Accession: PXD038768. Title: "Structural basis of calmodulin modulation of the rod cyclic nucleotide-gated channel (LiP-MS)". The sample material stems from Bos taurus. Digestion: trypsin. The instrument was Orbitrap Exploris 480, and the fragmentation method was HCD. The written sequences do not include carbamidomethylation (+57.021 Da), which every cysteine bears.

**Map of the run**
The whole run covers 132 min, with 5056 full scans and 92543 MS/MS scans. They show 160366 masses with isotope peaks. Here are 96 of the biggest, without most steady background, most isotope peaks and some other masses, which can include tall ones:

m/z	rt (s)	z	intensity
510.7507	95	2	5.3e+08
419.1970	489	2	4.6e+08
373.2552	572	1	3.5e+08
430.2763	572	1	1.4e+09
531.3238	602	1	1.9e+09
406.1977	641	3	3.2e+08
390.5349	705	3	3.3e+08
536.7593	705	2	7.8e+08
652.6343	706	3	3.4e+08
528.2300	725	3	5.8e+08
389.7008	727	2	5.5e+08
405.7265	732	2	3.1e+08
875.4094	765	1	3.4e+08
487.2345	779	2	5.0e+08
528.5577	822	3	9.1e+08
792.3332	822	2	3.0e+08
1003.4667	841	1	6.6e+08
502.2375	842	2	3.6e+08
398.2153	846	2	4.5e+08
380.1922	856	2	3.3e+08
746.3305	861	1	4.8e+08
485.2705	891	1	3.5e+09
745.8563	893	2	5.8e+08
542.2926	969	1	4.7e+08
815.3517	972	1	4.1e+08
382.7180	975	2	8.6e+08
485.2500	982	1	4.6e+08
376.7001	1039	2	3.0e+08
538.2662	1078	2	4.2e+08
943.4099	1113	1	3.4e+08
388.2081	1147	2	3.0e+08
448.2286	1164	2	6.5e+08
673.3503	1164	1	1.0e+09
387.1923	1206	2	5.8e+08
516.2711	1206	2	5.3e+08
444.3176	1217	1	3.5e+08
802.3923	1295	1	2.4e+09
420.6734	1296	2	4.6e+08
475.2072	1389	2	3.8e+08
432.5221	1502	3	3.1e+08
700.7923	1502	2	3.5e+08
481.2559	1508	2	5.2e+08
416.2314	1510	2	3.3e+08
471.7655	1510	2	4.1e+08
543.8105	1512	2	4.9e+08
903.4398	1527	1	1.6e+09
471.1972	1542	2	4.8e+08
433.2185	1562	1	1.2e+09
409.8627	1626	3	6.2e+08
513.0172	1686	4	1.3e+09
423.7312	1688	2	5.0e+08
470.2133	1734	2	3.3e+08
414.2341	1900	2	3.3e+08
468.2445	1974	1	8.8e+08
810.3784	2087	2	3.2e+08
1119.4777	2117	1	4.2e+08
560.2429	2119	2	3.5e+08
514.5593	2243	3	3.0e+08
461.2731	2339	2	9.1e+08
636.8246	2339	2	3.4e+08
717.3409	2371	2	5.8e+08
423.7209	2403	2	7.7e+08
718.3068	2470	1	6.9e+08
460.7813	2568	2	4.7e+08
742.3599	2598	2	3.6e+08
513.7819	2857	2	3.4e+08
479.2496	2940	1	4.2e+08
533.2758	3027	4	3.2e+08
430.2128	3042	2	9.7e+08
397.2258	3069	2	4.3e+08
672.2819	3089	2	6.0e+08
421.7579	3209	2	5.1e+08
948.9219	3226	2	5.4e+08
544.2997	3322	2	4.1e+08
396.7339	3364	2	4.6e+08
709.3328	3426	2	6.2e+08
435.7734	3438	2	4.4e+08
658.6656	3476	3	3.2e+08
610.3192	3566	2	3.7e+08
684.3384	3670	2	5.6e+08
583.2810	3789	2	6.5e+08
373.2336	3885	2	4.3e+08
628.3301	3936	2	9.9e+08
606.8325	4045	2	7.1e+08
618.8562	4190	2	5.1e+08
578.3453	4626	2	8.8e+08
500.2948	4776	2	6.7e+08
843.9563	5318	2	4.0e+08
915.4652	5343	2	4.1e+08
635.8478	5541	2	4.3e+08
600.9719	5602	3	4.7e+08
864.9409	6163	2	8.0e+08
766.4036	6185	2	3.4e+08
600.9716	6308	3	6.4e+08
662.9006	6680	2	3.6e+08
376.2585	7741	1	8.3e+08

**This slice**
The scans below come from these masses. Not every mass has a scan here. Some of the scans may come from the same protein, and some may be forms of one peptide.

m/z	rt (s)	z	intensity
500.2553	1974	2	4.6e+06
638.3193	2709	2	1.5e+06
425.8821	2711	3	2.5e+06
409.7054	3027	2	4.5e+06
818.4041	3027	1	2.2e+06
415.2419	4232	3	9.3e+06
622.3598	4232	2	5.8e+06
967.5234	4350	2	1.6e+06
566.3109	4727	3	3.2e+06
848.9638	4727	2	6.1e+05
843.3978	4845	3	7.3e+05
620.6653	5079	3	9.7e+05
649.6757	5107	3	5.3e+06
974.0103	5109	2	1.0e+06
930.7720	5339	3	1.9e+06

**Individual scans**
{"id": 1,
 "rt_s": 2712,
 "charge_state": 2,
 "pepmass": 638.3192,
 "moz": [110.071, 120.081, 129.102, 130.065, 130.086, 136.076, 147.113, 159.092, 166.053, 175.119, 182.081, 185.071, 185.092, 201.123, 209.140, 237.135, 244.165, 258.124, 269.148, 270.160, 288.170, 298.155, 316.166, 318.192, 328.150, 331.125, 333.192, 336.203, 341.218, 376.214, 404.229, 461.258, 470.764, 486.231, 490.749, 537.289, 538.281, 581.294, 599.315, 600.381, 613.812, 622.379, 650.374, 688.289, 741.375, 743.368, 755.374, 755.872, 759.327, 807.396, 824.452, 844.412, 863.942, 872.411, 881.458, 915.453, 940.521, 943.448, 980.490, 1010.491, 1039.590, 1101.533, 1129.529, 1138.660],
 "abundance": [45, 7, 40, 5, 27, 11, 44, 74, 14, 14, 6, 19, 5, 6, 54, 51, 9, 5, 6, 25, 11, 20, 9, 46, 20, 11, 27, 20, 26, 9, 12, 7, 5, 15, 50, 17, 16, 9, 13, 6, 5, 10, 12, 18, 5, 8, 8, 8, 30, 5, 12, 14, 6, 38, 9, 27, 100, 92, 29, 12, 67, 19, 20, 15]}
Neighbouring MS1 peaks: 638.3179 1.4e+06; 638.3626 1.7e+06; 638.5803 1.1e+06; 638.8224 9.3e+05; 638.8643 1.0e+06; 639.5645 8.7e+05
Possible identities: {"AETRDDAIAWK": "very high"}
Protein: Pleckstrin homology domain containing B1 (PLEKHB1, A0ABZ3NNR8)
Assignments: 147.113 (y1) | 333.192 (y2) | 404.229 (y3) | 538.281 (y9 2+) | 688.289 (b6) | 759.327 (b7) | 872.411 (b8) | 943.448 (b9) | 1129.529 (b10) | 129.102 (y1-H2O) | 130.086 (y1-NH3) | 316.166 (y2-NH3) | 844.412 (a8) | 915.453 (a9) | 1101.533 (a10) | 159.092 (imm(W))

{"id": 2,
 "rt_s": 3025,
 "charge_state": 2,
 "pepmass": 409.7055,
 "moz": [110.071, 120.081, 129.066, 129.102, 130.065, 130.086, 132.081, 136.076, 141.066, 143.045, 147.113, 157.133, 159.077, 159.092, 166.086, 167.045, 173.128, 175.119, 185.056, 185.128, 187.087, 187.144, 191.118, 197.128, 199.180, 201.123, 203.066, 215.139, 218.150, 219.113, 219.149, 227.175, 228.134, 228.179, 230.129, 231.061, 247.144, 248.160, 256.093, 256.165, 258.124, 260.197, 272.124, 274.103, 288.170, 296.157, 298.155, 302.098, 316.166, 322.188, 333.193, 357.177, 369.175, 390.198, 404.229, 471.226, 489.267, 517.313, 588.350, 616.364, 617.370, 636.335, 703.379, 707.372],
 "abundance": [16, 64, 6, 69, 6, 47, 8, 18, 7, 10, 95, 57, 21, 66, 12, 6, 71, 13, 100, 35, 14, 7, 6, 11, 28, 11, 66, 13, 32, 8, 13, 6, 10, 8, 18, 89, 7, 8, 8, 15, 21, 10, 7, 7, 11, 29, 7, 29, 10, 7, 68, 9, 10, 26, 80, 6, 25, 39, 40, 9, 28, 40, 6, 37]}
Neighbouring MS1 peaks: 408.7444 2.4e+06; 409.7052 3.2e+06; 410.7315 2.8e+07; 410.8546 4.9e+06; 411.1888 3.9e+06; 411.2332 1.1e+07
Against scan 1, the neutral mass is about 457.23 Da lighter. Recurring here: that scan's y1, y2 and y3. Moved by the same mass: that scan's b6 to 231.061 (b2 here), b7 to 302.098 (b3 here).
Possible identities: {"DDAIAWK": "very high"}
Protein: Pleckstrin homology domain containing B1 (PLEKHB1, A0ABZ3NNR8)
Assignments: 147.113 (y1) | 333.193 (y2) | 404.229 (y3) | 517.313 (y4) | 588.350 (y5) | 703.379 (y6) | 231.061 (b2) | 302.098 (b3) | 129.102 (y1-H2O) | 130.086 (y1-NH3) | 316.166 (y2-NH3) | 203.066 (a2) | 274.103 (a3) | 256.165 (int AIA) | 159.092 (imm(W))

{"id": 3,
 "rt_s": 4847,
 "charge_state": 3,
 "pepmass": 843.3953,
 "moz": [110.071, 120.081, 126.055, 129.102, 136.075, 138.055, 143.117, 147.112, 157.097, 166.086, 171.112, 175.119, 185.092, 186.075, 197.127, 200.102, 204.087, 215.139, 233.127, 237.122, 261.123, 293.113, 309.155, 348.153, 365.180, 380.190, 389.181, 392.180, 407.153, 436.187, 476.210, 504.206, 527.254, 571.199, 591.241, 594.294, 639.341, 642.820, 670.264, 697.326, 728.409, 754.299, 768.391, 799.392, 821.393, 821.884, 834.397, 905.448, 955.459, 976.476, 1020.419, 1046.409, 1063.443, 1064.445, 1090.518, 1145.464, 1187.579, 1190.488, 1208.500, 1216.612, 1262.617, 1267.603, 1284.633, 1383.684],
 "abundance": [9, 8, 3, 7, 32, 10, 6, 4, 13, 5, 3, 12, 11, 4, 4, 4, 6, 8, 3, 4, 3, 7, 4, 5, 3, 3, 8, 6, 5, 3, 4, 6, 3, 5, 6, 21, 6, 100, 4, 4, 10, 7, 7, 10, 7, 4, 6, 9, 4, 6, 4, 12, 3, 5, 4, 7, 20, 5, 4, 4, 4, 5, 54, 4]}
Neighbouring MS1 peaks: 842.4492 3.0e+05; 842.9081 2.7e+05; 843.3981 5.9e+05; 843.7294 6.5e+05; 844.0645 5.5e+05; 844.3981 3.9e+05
Possible identities: {"SPYQDYYEVVPPNAHETTYVR": "very high"}
Protein: Pleckstrin homology domain containing B1 (PLEKHB1, A0ABZ3NNR8)
Assignments: 175.119 (y1) | 639.341 (y5) | 768.391 (y6) | 905.448 (y7) | 976.476 (y8) | 1090.518 (y9) | 1187.579 (y10) | 594.294 (y10 2+) | 1284.633 (y11) | 642.820 (y11 2+) | 1383.684 (y12) | 185.092 (b2) | 348.153 (b3) | 476.210 (b4) | 591.241 (b5) | 754.299 (b6) | 1046.409 (b8) | 1145.464 (b9) | 1267.603 (y11-NH3) | 157.097 (a2) | 197.127 (int VP) | 233.127 (int PY-CO) | 261.123 (int PY) | 293.113 (int YE) | 309.155 (int PPN) | 380.190 (int PPNA) | 389.181 (int PYQ) | 392.180 (int YEV) | 407.153 (int YQD) | 504.206 (int PYQD) | 571.199 (int DYYE) | 110.071 (imm(H)) | 136.075 (imm(Y))

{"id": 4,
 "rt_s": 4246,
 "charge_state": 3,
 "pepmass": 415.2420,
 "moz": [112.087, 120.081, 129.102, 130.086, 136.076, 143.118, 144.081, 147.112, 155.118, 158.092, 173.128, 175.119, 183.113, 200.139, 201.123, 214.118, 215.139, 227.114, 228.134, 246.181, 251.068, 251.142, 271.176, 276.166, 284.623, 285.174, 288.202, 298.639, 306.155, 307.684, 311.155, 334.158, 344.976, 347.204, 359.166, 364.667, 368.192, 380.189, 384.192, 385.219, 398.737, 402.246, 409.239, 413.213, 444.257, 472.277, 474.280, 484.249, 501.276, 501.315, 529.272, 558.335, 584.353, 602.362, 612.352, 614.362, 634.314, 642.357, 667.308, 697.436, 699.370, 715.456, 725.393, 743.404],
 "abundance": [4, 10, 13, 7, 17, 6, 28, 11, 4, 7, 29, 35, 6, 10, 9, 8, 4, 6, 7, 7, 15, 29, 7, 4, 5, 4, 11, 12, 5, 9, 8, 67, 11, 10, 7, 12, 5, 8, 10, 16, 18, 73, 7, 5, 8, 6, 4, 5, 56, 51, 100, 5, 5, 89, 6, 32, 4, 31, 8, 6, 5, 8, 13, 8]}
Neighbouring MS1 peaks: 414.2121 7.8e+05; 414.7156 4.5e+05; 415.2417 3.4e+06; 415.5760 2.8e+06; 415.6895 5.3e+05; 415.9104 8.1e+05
Possible identities: {"SRDGLLTVNLR": "very high"}
Protein: Pleckstrin homology domain containing B1 (PLEKHB1, A0ABZ3NNR8)
Assignments: 175.119 (y1) | 288.202 (y2) | 402.246 (y3) | 501.315 (y4) | 602.362 (y5) | 359.166 (b3) | 529.272 (b5) | 642.357 (b6) | 743.404 (b7) | 158.092 (y1-NH3) | 271.176 (y2-NH3) | 385.219 (y3-NH3) | 584.353 (y5-H2O) | 697.436 (y6-H2O) | 227.114 (b2-NH3) | 725.393 (b7-H2O) | 501.276 (a5) | 614.362 (a6) | 409.239 (precursor-H2O 3+) | 173.128 (int TV-CO) | 183.113 (int TV-H2O) | 200.139 (int NL-CO) | 201.123 (int TV) | 214.118 (int VN) | 215.139 (int LT) | 228.134 (int NL) | 112.087 (imm(R-NH3))

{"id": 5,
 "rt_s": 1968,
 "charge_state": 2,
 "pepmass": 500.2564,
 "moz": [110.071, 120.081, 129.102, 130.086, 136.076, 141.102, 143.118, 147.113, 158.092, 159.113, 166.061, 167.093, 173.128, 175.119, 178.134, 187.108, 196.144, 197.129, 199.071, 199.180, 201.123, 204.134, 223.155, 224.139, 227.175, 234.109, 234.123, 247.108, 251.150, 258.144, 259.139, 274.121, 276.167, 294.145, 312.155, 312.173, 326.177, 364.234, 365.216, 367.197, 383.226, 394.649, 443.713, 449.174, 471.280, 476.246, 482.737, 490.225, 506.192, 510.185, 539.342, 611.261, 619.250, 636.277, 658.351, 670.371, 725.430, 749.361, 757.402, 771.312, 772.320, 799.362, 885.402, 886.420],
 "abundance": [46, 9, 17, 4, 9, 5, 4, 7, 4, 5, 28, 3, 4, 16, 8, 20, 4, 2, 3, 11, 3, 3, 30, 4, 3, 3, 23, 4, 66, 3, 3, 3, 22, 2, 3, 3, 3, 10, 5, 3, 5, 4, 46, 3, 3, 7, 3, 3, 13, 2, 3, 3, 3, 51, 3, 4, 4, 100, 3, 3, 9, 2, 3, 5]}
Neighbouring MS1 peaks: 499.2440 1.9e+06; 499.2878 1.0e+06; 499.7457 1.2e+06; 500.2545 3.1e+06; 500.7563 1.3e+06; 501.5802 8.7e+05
Possible identities: {"LHLCAETR": "very high"}
Protein: Pleckstrin homology domain containing B1 (PLEKHB1, A0ABZ3NNR8)
Assignments: 175.119 (y1) | 276.167 (y2) | 476.246 (y4) | 636.277 (y5) | 749.361 (y6) | 886.420 (y7) | 443.713 (y7 2+) | 251.150 (b2) | 364.234 (b3) | 158.092 (y1-NH3) | 259.139 (y2-NH3) | 619.250 (y5-NH3) | 223.155 (a2) | 274.121 (int LC) | 110.071 (imm(H))

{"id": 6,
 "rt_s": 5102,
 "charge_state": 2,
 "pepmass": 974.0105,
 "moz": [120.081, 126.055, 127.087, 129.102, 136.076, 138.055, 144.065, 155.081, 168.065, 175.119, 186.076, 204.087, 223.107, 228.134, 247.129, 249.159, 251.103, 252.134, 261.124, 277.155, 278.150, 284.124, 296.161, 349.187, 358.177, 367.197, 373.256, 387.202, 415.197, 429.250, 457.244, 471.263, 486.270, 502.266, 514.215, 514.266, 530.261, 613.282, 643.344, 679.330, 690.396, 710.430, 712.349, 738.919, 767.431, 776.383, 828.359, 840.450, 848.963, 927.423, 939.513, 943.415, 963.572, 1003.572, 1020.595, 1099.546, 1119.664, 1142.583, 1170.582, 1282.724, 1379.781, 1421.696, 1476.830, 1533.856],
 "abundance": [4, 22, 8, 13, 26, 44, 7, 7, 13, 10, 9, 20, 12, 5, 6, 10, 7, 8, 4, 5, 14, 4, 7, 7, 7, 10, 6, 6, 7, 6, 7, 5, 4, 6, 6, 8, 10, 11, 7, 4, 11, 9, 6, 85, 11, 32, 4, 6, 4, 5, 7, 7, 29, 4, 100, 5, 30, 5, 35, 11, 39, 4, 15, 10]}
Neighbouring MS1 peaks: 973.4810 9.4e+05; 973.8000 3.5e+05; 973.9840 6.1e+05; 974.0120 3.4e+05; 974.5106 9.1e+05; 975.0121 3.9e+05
Possible identities: {"SYYGPPYVGPGVTHVVVR": "very high"}
Protein: Pleckstrin homology domain containing B1 (PLEKHB1, A0ABZ3NNR8)
Assignments: 175.119 (y1) | 373.256 (y3) | 710.430 (y6) | 963.572 (y9) | 1020.595 (y10) | 1119.664 (y11) | 1282.724 (y12) | 1379.781 (y13) | 690.396 (y13 2+) | 1476.830 (y14) | 738.919 (y14 2+) | 1533.856 (y15) | 767.431 (y15 2+) | 848.963 (y16 2+) | 251.103 (b2) | 828.359 (b7) | 927.423 (b8) | 1003.572 (y10-NH3) | 840.450 (y16-NH3 2+) | 223.107 (a2) | 127.087 (int GP-CO) | 155.081 (int GP) | 252.134 (int GPP) | 261.124 (int PY) | 358.177 (int PPY) | 415.197 (int YGPP) | 457.244 (int PPYV) | 514.266 (int PPYVG) | 136.076 (imm(Y))

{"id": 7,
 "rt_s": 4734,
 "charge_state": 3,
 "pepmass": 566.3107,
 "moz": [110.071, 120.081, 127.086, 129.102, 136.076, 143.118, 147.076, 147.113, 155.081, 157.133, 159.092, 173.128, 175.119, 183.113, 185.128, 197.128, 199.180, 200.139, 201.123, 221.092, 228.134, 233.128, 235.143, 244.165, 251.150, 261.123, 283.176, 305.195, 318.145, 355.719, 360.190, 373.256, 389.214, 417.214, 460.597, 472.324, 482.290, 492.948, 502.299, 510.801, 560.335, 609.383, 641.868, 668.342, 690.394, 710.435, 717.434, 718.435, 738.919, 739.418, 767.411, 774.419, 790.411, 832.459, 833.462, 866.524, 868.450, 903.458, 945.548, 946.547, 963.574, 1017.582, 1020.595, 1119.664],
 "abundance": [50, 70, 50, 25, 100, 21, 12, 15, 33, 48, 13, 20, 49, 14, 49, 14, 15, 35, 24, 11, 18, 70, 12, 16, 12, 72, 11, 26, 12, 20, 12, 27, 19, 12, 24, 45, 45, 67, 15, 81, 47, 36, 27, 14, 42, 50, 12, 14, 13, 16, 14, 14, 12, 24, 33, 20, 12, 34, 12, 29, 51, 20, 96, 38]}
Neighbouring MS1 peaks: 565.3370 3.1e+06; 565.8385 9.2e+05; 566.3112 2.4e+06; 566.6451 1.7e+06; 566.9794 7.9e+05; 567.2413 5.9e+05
Relative to scan 6, the neutral mass is about 250.10 Da lighter. Recurring here: scan 6's y1, y3, y6, y9, y10, y11, y13 2+ and y14 2+.
Possible identities: {"YGPPYVGPGVTHVVVR": "very high"}
Protein: Pleckstrin homology domain containing B1 (PLEKHB1, A0ABZ3NNR8)
Assignments: 175.119 (y1) | 373.256 (y3) | 472.324 (y4) | 609.383 (y5) | 305.195 (y5 2+) | 710.435 (y6) | 355.719 (y6 2+) | 866.524 (y8) | 963.574 (y9) | 482.290 (y9 2+) | 1020.595 (y10) | 510.801 (y10 2+) | 1119.664 (y11) | 560.335 (y11 2+) | 641.868 (y12 2+) | 690.394 (y13 2+) | 460.597 (y13 3+) | 738.919 (y14 2+) | 492.948 (y14 3+) | 221.092 (b2) | 318.145 (b3) | 946.547 (y9-NH3) | 127.086 (int GP-CO) | 155.081 (int GP) | 173.128 (int VT-CO) | 183.113 (int VT-H2O) | 201.123 (int VT) | 233.128 (int PY-CO) | 261.123 (int PY) | 360.190 (int PYV) | 417.214 (int PYVG) | 110.071 (imm(H)) | 136.076 (imm(Y)) | 739.418 (y14 2+ M+1)

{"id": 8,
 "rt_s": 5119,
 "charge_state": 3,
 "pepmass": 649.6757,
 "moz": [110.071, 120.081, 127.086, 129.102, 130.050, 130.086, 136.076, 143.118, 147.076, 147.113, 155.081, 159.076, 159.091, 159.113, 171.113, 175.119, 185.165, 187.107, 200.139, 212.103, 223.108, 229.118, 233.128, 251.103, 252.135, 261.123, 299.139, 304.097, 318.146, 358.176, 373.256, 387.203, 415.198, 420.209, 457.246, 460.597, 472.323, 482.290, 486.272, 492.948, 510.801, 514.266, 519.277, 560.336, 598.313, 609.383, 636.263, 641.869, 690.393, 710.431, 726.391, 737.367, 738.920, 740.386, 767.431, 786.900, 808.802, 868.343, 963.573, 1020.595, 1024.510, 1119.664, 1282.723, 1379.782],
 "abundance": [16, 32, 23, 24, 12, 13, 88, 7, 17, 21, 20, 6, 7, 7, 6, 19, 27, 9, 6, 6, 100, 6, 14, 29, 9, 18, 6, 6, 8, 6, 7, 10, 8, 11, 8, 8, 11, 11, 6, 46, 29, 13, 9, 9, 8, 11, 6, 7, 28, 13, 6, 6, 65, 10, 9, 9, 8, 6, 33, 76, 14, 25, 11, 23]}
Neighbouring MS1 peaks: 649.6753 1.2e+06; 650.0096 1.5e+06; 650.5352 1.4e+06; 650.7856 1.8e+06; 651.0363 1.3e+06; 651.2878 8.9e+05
Same neutral mass as scan 6, at another charge and at about the same time. Shared peaks include scan 6's y9, y10, y11, y12, y13, y13 2+, y14 2+ and y15 2+.
Possible identities: {"SYYGPPYVGPGVTHVVVR": "very high"}
Protein: Pleckstrin homology domain containing B1 (PLEKHB1, A0ABZ3NNR8)
Assignments: 175.119 (y1) | 373.256 (y3) | 472.323 (y4) | 609.383 (y5) | 710.431 (y6) | 963.573 (y9) | 482.290 (y9 2+) | 1020.595 (y10) | 510.801 (y10 2+) | 1119.664 (y11) | 560.336 (y11 2+) | 1282.723 (y12) | 641.869 (y12 2+) | 1379.782 (y13) | 690.393 (y13 2+) | 738.920 (y14 2+) | 767.431 (y15 2+) | 251.103 (b2) | 223.108 (a2) | 127.086 (int GP-CO) | 155.081 (int GP) | 212.103 (int GPG) | 233.128 (int PY-CO) | 252.135 (int GPP) | 261.123 (int PY) | 318.146 (int YGP) | 358.176 (int PPY) | 415.198 (int YGPP) | 457.246 (int PPYV) | 514.266 (int PPYVG) | 110.071 (imm(H)) | 136.076 (imm(Y))

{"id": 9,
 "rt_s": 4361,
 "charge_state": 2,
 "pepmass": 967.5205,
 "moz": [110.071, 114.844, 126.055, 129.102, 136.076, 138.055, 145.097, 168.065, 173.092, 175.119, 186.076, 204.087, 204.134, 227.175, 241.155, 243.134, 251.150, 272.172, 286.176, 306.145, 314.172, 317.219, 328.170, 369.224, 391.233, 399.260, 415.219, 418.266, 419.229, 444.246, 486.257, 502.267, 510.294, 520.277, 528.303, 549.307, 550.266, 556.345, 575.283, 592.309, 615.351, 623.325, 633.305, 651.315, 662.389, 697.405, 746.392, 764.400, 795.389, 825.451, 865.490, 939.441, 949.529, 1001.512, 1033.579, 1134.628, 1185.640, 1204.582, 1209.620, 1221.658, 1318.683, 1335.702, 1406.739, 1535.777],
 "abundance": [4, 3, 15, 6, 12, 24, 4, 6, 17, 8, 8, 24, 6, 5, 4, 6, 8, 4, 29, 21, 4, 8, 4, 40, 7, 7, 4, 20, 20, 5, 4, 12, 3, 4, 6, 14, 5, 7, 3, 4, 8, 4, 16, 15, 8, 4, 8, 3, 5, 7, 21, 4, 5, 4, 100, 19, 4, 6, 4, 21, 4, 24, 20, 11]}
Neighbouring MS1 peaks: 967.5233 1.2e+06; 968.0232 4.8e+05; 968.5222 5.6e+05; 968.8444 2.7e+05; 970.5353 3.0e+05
Possible identities: {"TALLEANSTPAPAGATVPPR": "very high"}
Protein: Pleckstrin homology domain containing B1 (PLEKHB1, A0ABZ3NNR8)
Assignments: 175.119 (y1) | 272.172 (y2) | 369.224 (y3) | 697.405 (y7) | 865.490 (y9) | 1033.579 (y11) | 1134.628 (y12) | 1221.658 (y13) | 1335.702 (y14) | 1406.739 (y15) | 1535.777 (y16) | 173.092 (b2) | 286.176 (b3) | 399.260 (b4) | 528.303 (b5) | 1318.683 (y14-NH3) | 510.294 (b5-H2O) | 145.097 (a2) | 227.175 (int LL) | 243.134 (int LE) | 314.172 (int LEA)

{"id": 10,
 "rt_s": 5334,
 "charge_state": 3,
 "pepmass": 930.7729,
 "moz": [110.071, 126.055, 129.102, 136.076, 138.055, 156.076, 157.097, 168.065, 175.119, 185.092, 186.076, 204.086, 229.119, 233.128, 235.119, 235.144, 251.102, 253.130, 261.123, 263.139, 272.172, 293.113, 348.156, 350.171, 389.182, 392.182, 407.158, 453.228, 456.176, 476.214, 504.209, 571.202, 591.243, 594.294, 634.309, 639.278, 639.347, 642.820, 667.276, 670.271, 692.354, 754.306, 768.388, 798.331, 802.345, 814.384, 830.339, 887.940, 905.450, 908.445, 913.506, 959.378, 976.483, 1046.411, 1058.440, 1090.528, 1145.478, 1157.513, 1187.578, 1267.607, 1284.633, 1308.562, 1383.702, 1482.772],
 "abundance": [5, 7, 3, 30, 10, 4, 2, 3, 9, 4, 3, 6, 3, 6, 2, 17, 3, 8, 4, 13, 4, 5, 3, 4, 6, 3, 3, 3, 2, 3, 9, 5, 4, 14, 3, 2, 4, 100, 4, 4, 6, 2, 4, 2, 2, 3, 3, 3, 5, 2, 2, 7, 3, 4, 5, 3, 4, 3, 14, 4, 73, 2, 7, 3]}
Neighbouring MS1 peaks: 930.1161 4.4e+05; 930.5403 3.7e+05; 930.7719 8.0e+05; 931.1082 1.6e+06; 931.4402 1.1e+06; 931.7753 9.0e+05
Against scan 3, the neutral mass is about 262.13 Da heavier. Shared peaks include that scan's y7, y8, y9, y10, y10 2+, y11, y11 2+ and y12.
Possible identities: {"VYSPYQDYYEVVPPNAHETTYVR": "very high"}
Protein: Pleckstrin homology domain containing B1 (PLEKHB1, A0ABZ3NNR8)
Assignments: 175.119 (y1) | 639.347 (y5) | 768.388 (y6) | 905.450 (y7) | 453.228 (y7 2+) | 976.483 (y8) | 1090.528 (y9) | 1187.578 (y10) | 594.294 (y10 2+) | 1284.633 (y11) | 642.820 (y11 2+) | 1383.702 (y12) | 692.354 (y12 2+) | 1482.772 (y13) | 887.940 (y15 2+) | 814.384 (y20 3+) | 263.139 (b2) | 350.171 (b3) | 1267.607 (y11-NH3) | 634.309 (y11-NH3 2+) | 235.144 (a2) | 157.097 (int SP-CO) | 185.092 (int SP) | 229.119 (int EV) | 233.128 (int PY-CO) | 251.102 (int YS) | 261.123 (int PY) | 293.113 (int YE) | 348.156 (int YSP) | 389.182 (int PYQ) | 392.182 (int YEV) | 407.158 (int YQD) | 456.176 (int YYE) | 476.214 (int SPYQ) | 504.209 (int PYQD) | 571.202 (int DYYE) | 667.276 (int PYQDY) | 830.339 (int PYQDYY) | 110.071 (imm(H)) | 136.076 (imm(Y))

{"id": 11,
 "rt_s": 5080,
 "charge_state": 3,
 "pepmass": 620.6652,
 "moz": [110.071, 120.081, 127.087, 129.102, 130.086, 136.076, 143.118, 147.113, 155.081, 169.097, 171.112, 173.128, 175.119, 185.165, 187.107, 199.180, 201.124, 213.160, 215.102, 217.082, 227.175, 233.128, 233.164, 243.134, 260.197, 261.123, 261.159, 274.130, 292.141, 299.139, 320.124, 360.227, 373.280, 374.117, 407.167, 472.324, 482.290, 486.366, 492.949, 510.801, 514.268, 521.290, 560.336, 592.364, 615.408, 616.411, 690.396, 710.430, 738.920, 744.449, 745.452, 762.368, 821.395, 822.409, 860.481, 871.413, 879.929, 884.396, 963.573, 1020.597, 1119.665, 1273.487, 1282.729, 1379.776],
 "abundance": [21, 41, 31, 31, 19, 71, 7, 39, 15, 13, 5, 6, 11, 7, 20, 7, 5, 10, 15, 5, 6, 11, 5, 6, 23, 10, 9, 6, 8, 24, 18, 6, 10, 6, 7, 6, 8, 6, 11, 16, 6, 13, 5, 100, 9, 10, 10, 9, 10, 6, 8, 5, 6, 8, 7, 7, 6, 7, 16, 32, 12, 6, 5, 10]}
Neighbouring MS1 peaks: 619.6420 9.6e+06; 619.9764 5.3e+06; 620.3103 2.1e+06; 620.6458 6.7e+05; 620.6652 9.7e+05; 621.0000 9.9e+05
Relative to scan 8, the neutral mass is about 87.03 Da lighter. Shared peaks include that scan's y10, y10 2+, y11, y11 2+, y12, y13, y13 2+ and y14 2+.
Possible identities: {"YYGPPYVGPGVTHVVVR": "very high"}
Protein: Pleckstrin homology domain containing B1 (PLEKHB1, A0ABZ3NNR8)
Assignments: 175.119 (y1) | 472.324 (y4) | 710.430 (y6) | 963.573 (y9) | 482.290 (y9 2+) | 1020.597 (y10) | 510.801 (y10 2+) | 1119.665 (y11) | 560.336 (y11 2+) | 1282.729 (y12) | 1379.776 (y13) | 690.396 (y13 2+) | 738.920 (y14 2+) | 492.949 (y14 3+) | 299.139 (a2) | 127.087 (int GP-CO) | 155.081 (int GP) | 173.128 (int VT-CO) | 201.124 (int VT) | 233.128 (int PY-CO) | 261.123 (int PY) | 514.268 (int PPYVG) | 110.071 (imm(H)) | 136.076 (imm(Y))

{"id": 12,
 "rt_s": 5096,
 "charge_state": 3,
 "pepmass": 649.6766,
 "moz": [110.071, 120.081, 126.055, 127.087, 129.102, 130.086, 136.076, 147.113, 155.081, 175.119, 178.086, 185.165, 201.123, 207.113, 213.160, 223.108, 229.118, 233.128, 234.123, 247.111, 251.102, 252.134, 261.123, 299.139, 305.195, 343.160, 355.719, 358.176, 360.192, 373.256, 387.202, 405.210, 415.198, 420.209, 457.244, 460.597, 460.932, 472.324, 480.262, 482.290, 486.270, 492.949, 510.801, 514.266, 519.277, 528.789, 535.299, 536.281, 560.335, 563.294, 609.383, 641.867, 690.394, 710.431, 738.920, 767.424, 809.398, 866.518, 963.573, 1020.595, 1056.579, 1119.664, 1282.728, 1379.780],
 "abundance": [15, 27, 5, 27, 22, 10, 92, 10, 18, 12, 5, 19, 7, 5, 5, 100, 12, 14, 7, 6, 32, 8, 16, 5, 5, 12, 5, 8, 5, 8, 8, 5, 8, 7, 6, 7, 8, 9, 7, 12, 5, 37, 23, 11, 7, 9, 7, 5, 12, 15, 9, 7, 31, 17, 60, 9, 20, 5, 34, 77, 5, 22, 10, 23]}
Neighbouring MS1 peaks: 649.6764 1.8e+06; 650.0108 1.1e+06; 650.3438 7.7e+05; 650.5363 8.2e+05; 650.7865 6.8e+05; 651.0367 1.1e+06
Same neutral mass as scan 6, at another charge and at about the same time. The peaks in common include that scan's y9, y10, y11, y12, y13, y13 2+, y14 2+ and y15 2+.
Possible identities: {"SYYGPPYVGPGVTHVVVR": "very high"}
Protein: Pleckstrin homology domain containing B1 (PLEKHB1, A0ABZ3NNR8)
Assignments: 175.119 (y1) | 373.256 (y3) | 472.324 (y4) | 609.383 (y5) | 305.195 (y5 2+) | 710.431 (y6) | 355.719 (y6 2+) | 866.518 (y8) | 963.573 (y9) | 482.290 (y9 2+) | 1020.595 (y10) | 510.801 (y10 2+) | 1119.664 (y11) | 560.335 (y11 2+) | 1282.728 (y12) | 641.867 (y12 2+) | 1379.780 (y13) | 690.394 (y13 2+) | 738.920 (y14 2+) | 767.424 (y15 2+) | 251.102 (b2) | 223.108 (a2) | 127.087 (int GP-CO) | 155.081 (int GP) | 201.123 (int VT) | 233.128 (int PY-CO) | 252.134 (int GPP) | 261.123 (int PY) | 358.176 (int PPY) | 360.192 (int PYV) | 415.198 (int YGPP) | 457.244 (int PPYV) | 514.266 (int PPYVG) | 110.071 (imm(H)) | 136.076 (imm(Y))

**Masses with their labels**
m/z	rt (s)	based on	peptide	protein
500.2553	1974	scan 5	LHLCAETR	PLEKHB1
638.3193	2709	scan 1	AETRDDAIAWK	PLEKHB1
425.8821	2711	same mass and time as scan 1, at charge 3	AETRDDAIAWK	PLEKHB1
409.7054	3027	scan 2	DDAIAWK	PLEKHB1
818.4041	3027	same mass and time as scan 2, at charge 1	DDAIAWK	PLEKHB1
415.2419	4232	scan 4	SRDGLLTVNLR	PLEKHB1
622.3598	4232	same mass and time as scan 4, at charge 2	SRDGLLTVNLR	PLEKHB1
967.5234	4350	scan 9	TALLEANSTPAPAGATVPPR	PLEKHB1
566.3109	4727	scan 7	YGPPYVGPGVTHVVVR	PLEKHB1
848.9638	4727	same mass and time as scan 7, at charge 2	YGPPYVGPGVTHVVVR	PLEKHB1
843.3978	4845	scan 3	SPYQDYYEVVPPNAHETTYVR	PLEKHB1
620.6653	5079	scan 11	YYGPPYVGPGVTHVVVR	PLEKHB1
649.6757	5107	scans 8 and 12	SYYGPPYVGPGVTHVVVR	PLEKHB1
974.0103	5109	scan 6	SYYGPPYVGPGVTHVVVR	PLEKHB1
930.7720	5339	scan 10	VYSPYQDYYEVVPPNAHETTYVR	PLEKHB1

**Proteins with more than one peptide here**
- Scans 1, 2, 3, 4, 5, 6, 7, 8, 9, 10, 11 and 12: 10 peptides of Pleckstrin homology domain containing B1 (PLEKHB1, A0ABZ3NNR8). These scans cover residues 167-177, 182-216 and 244-284 of its 319 residues.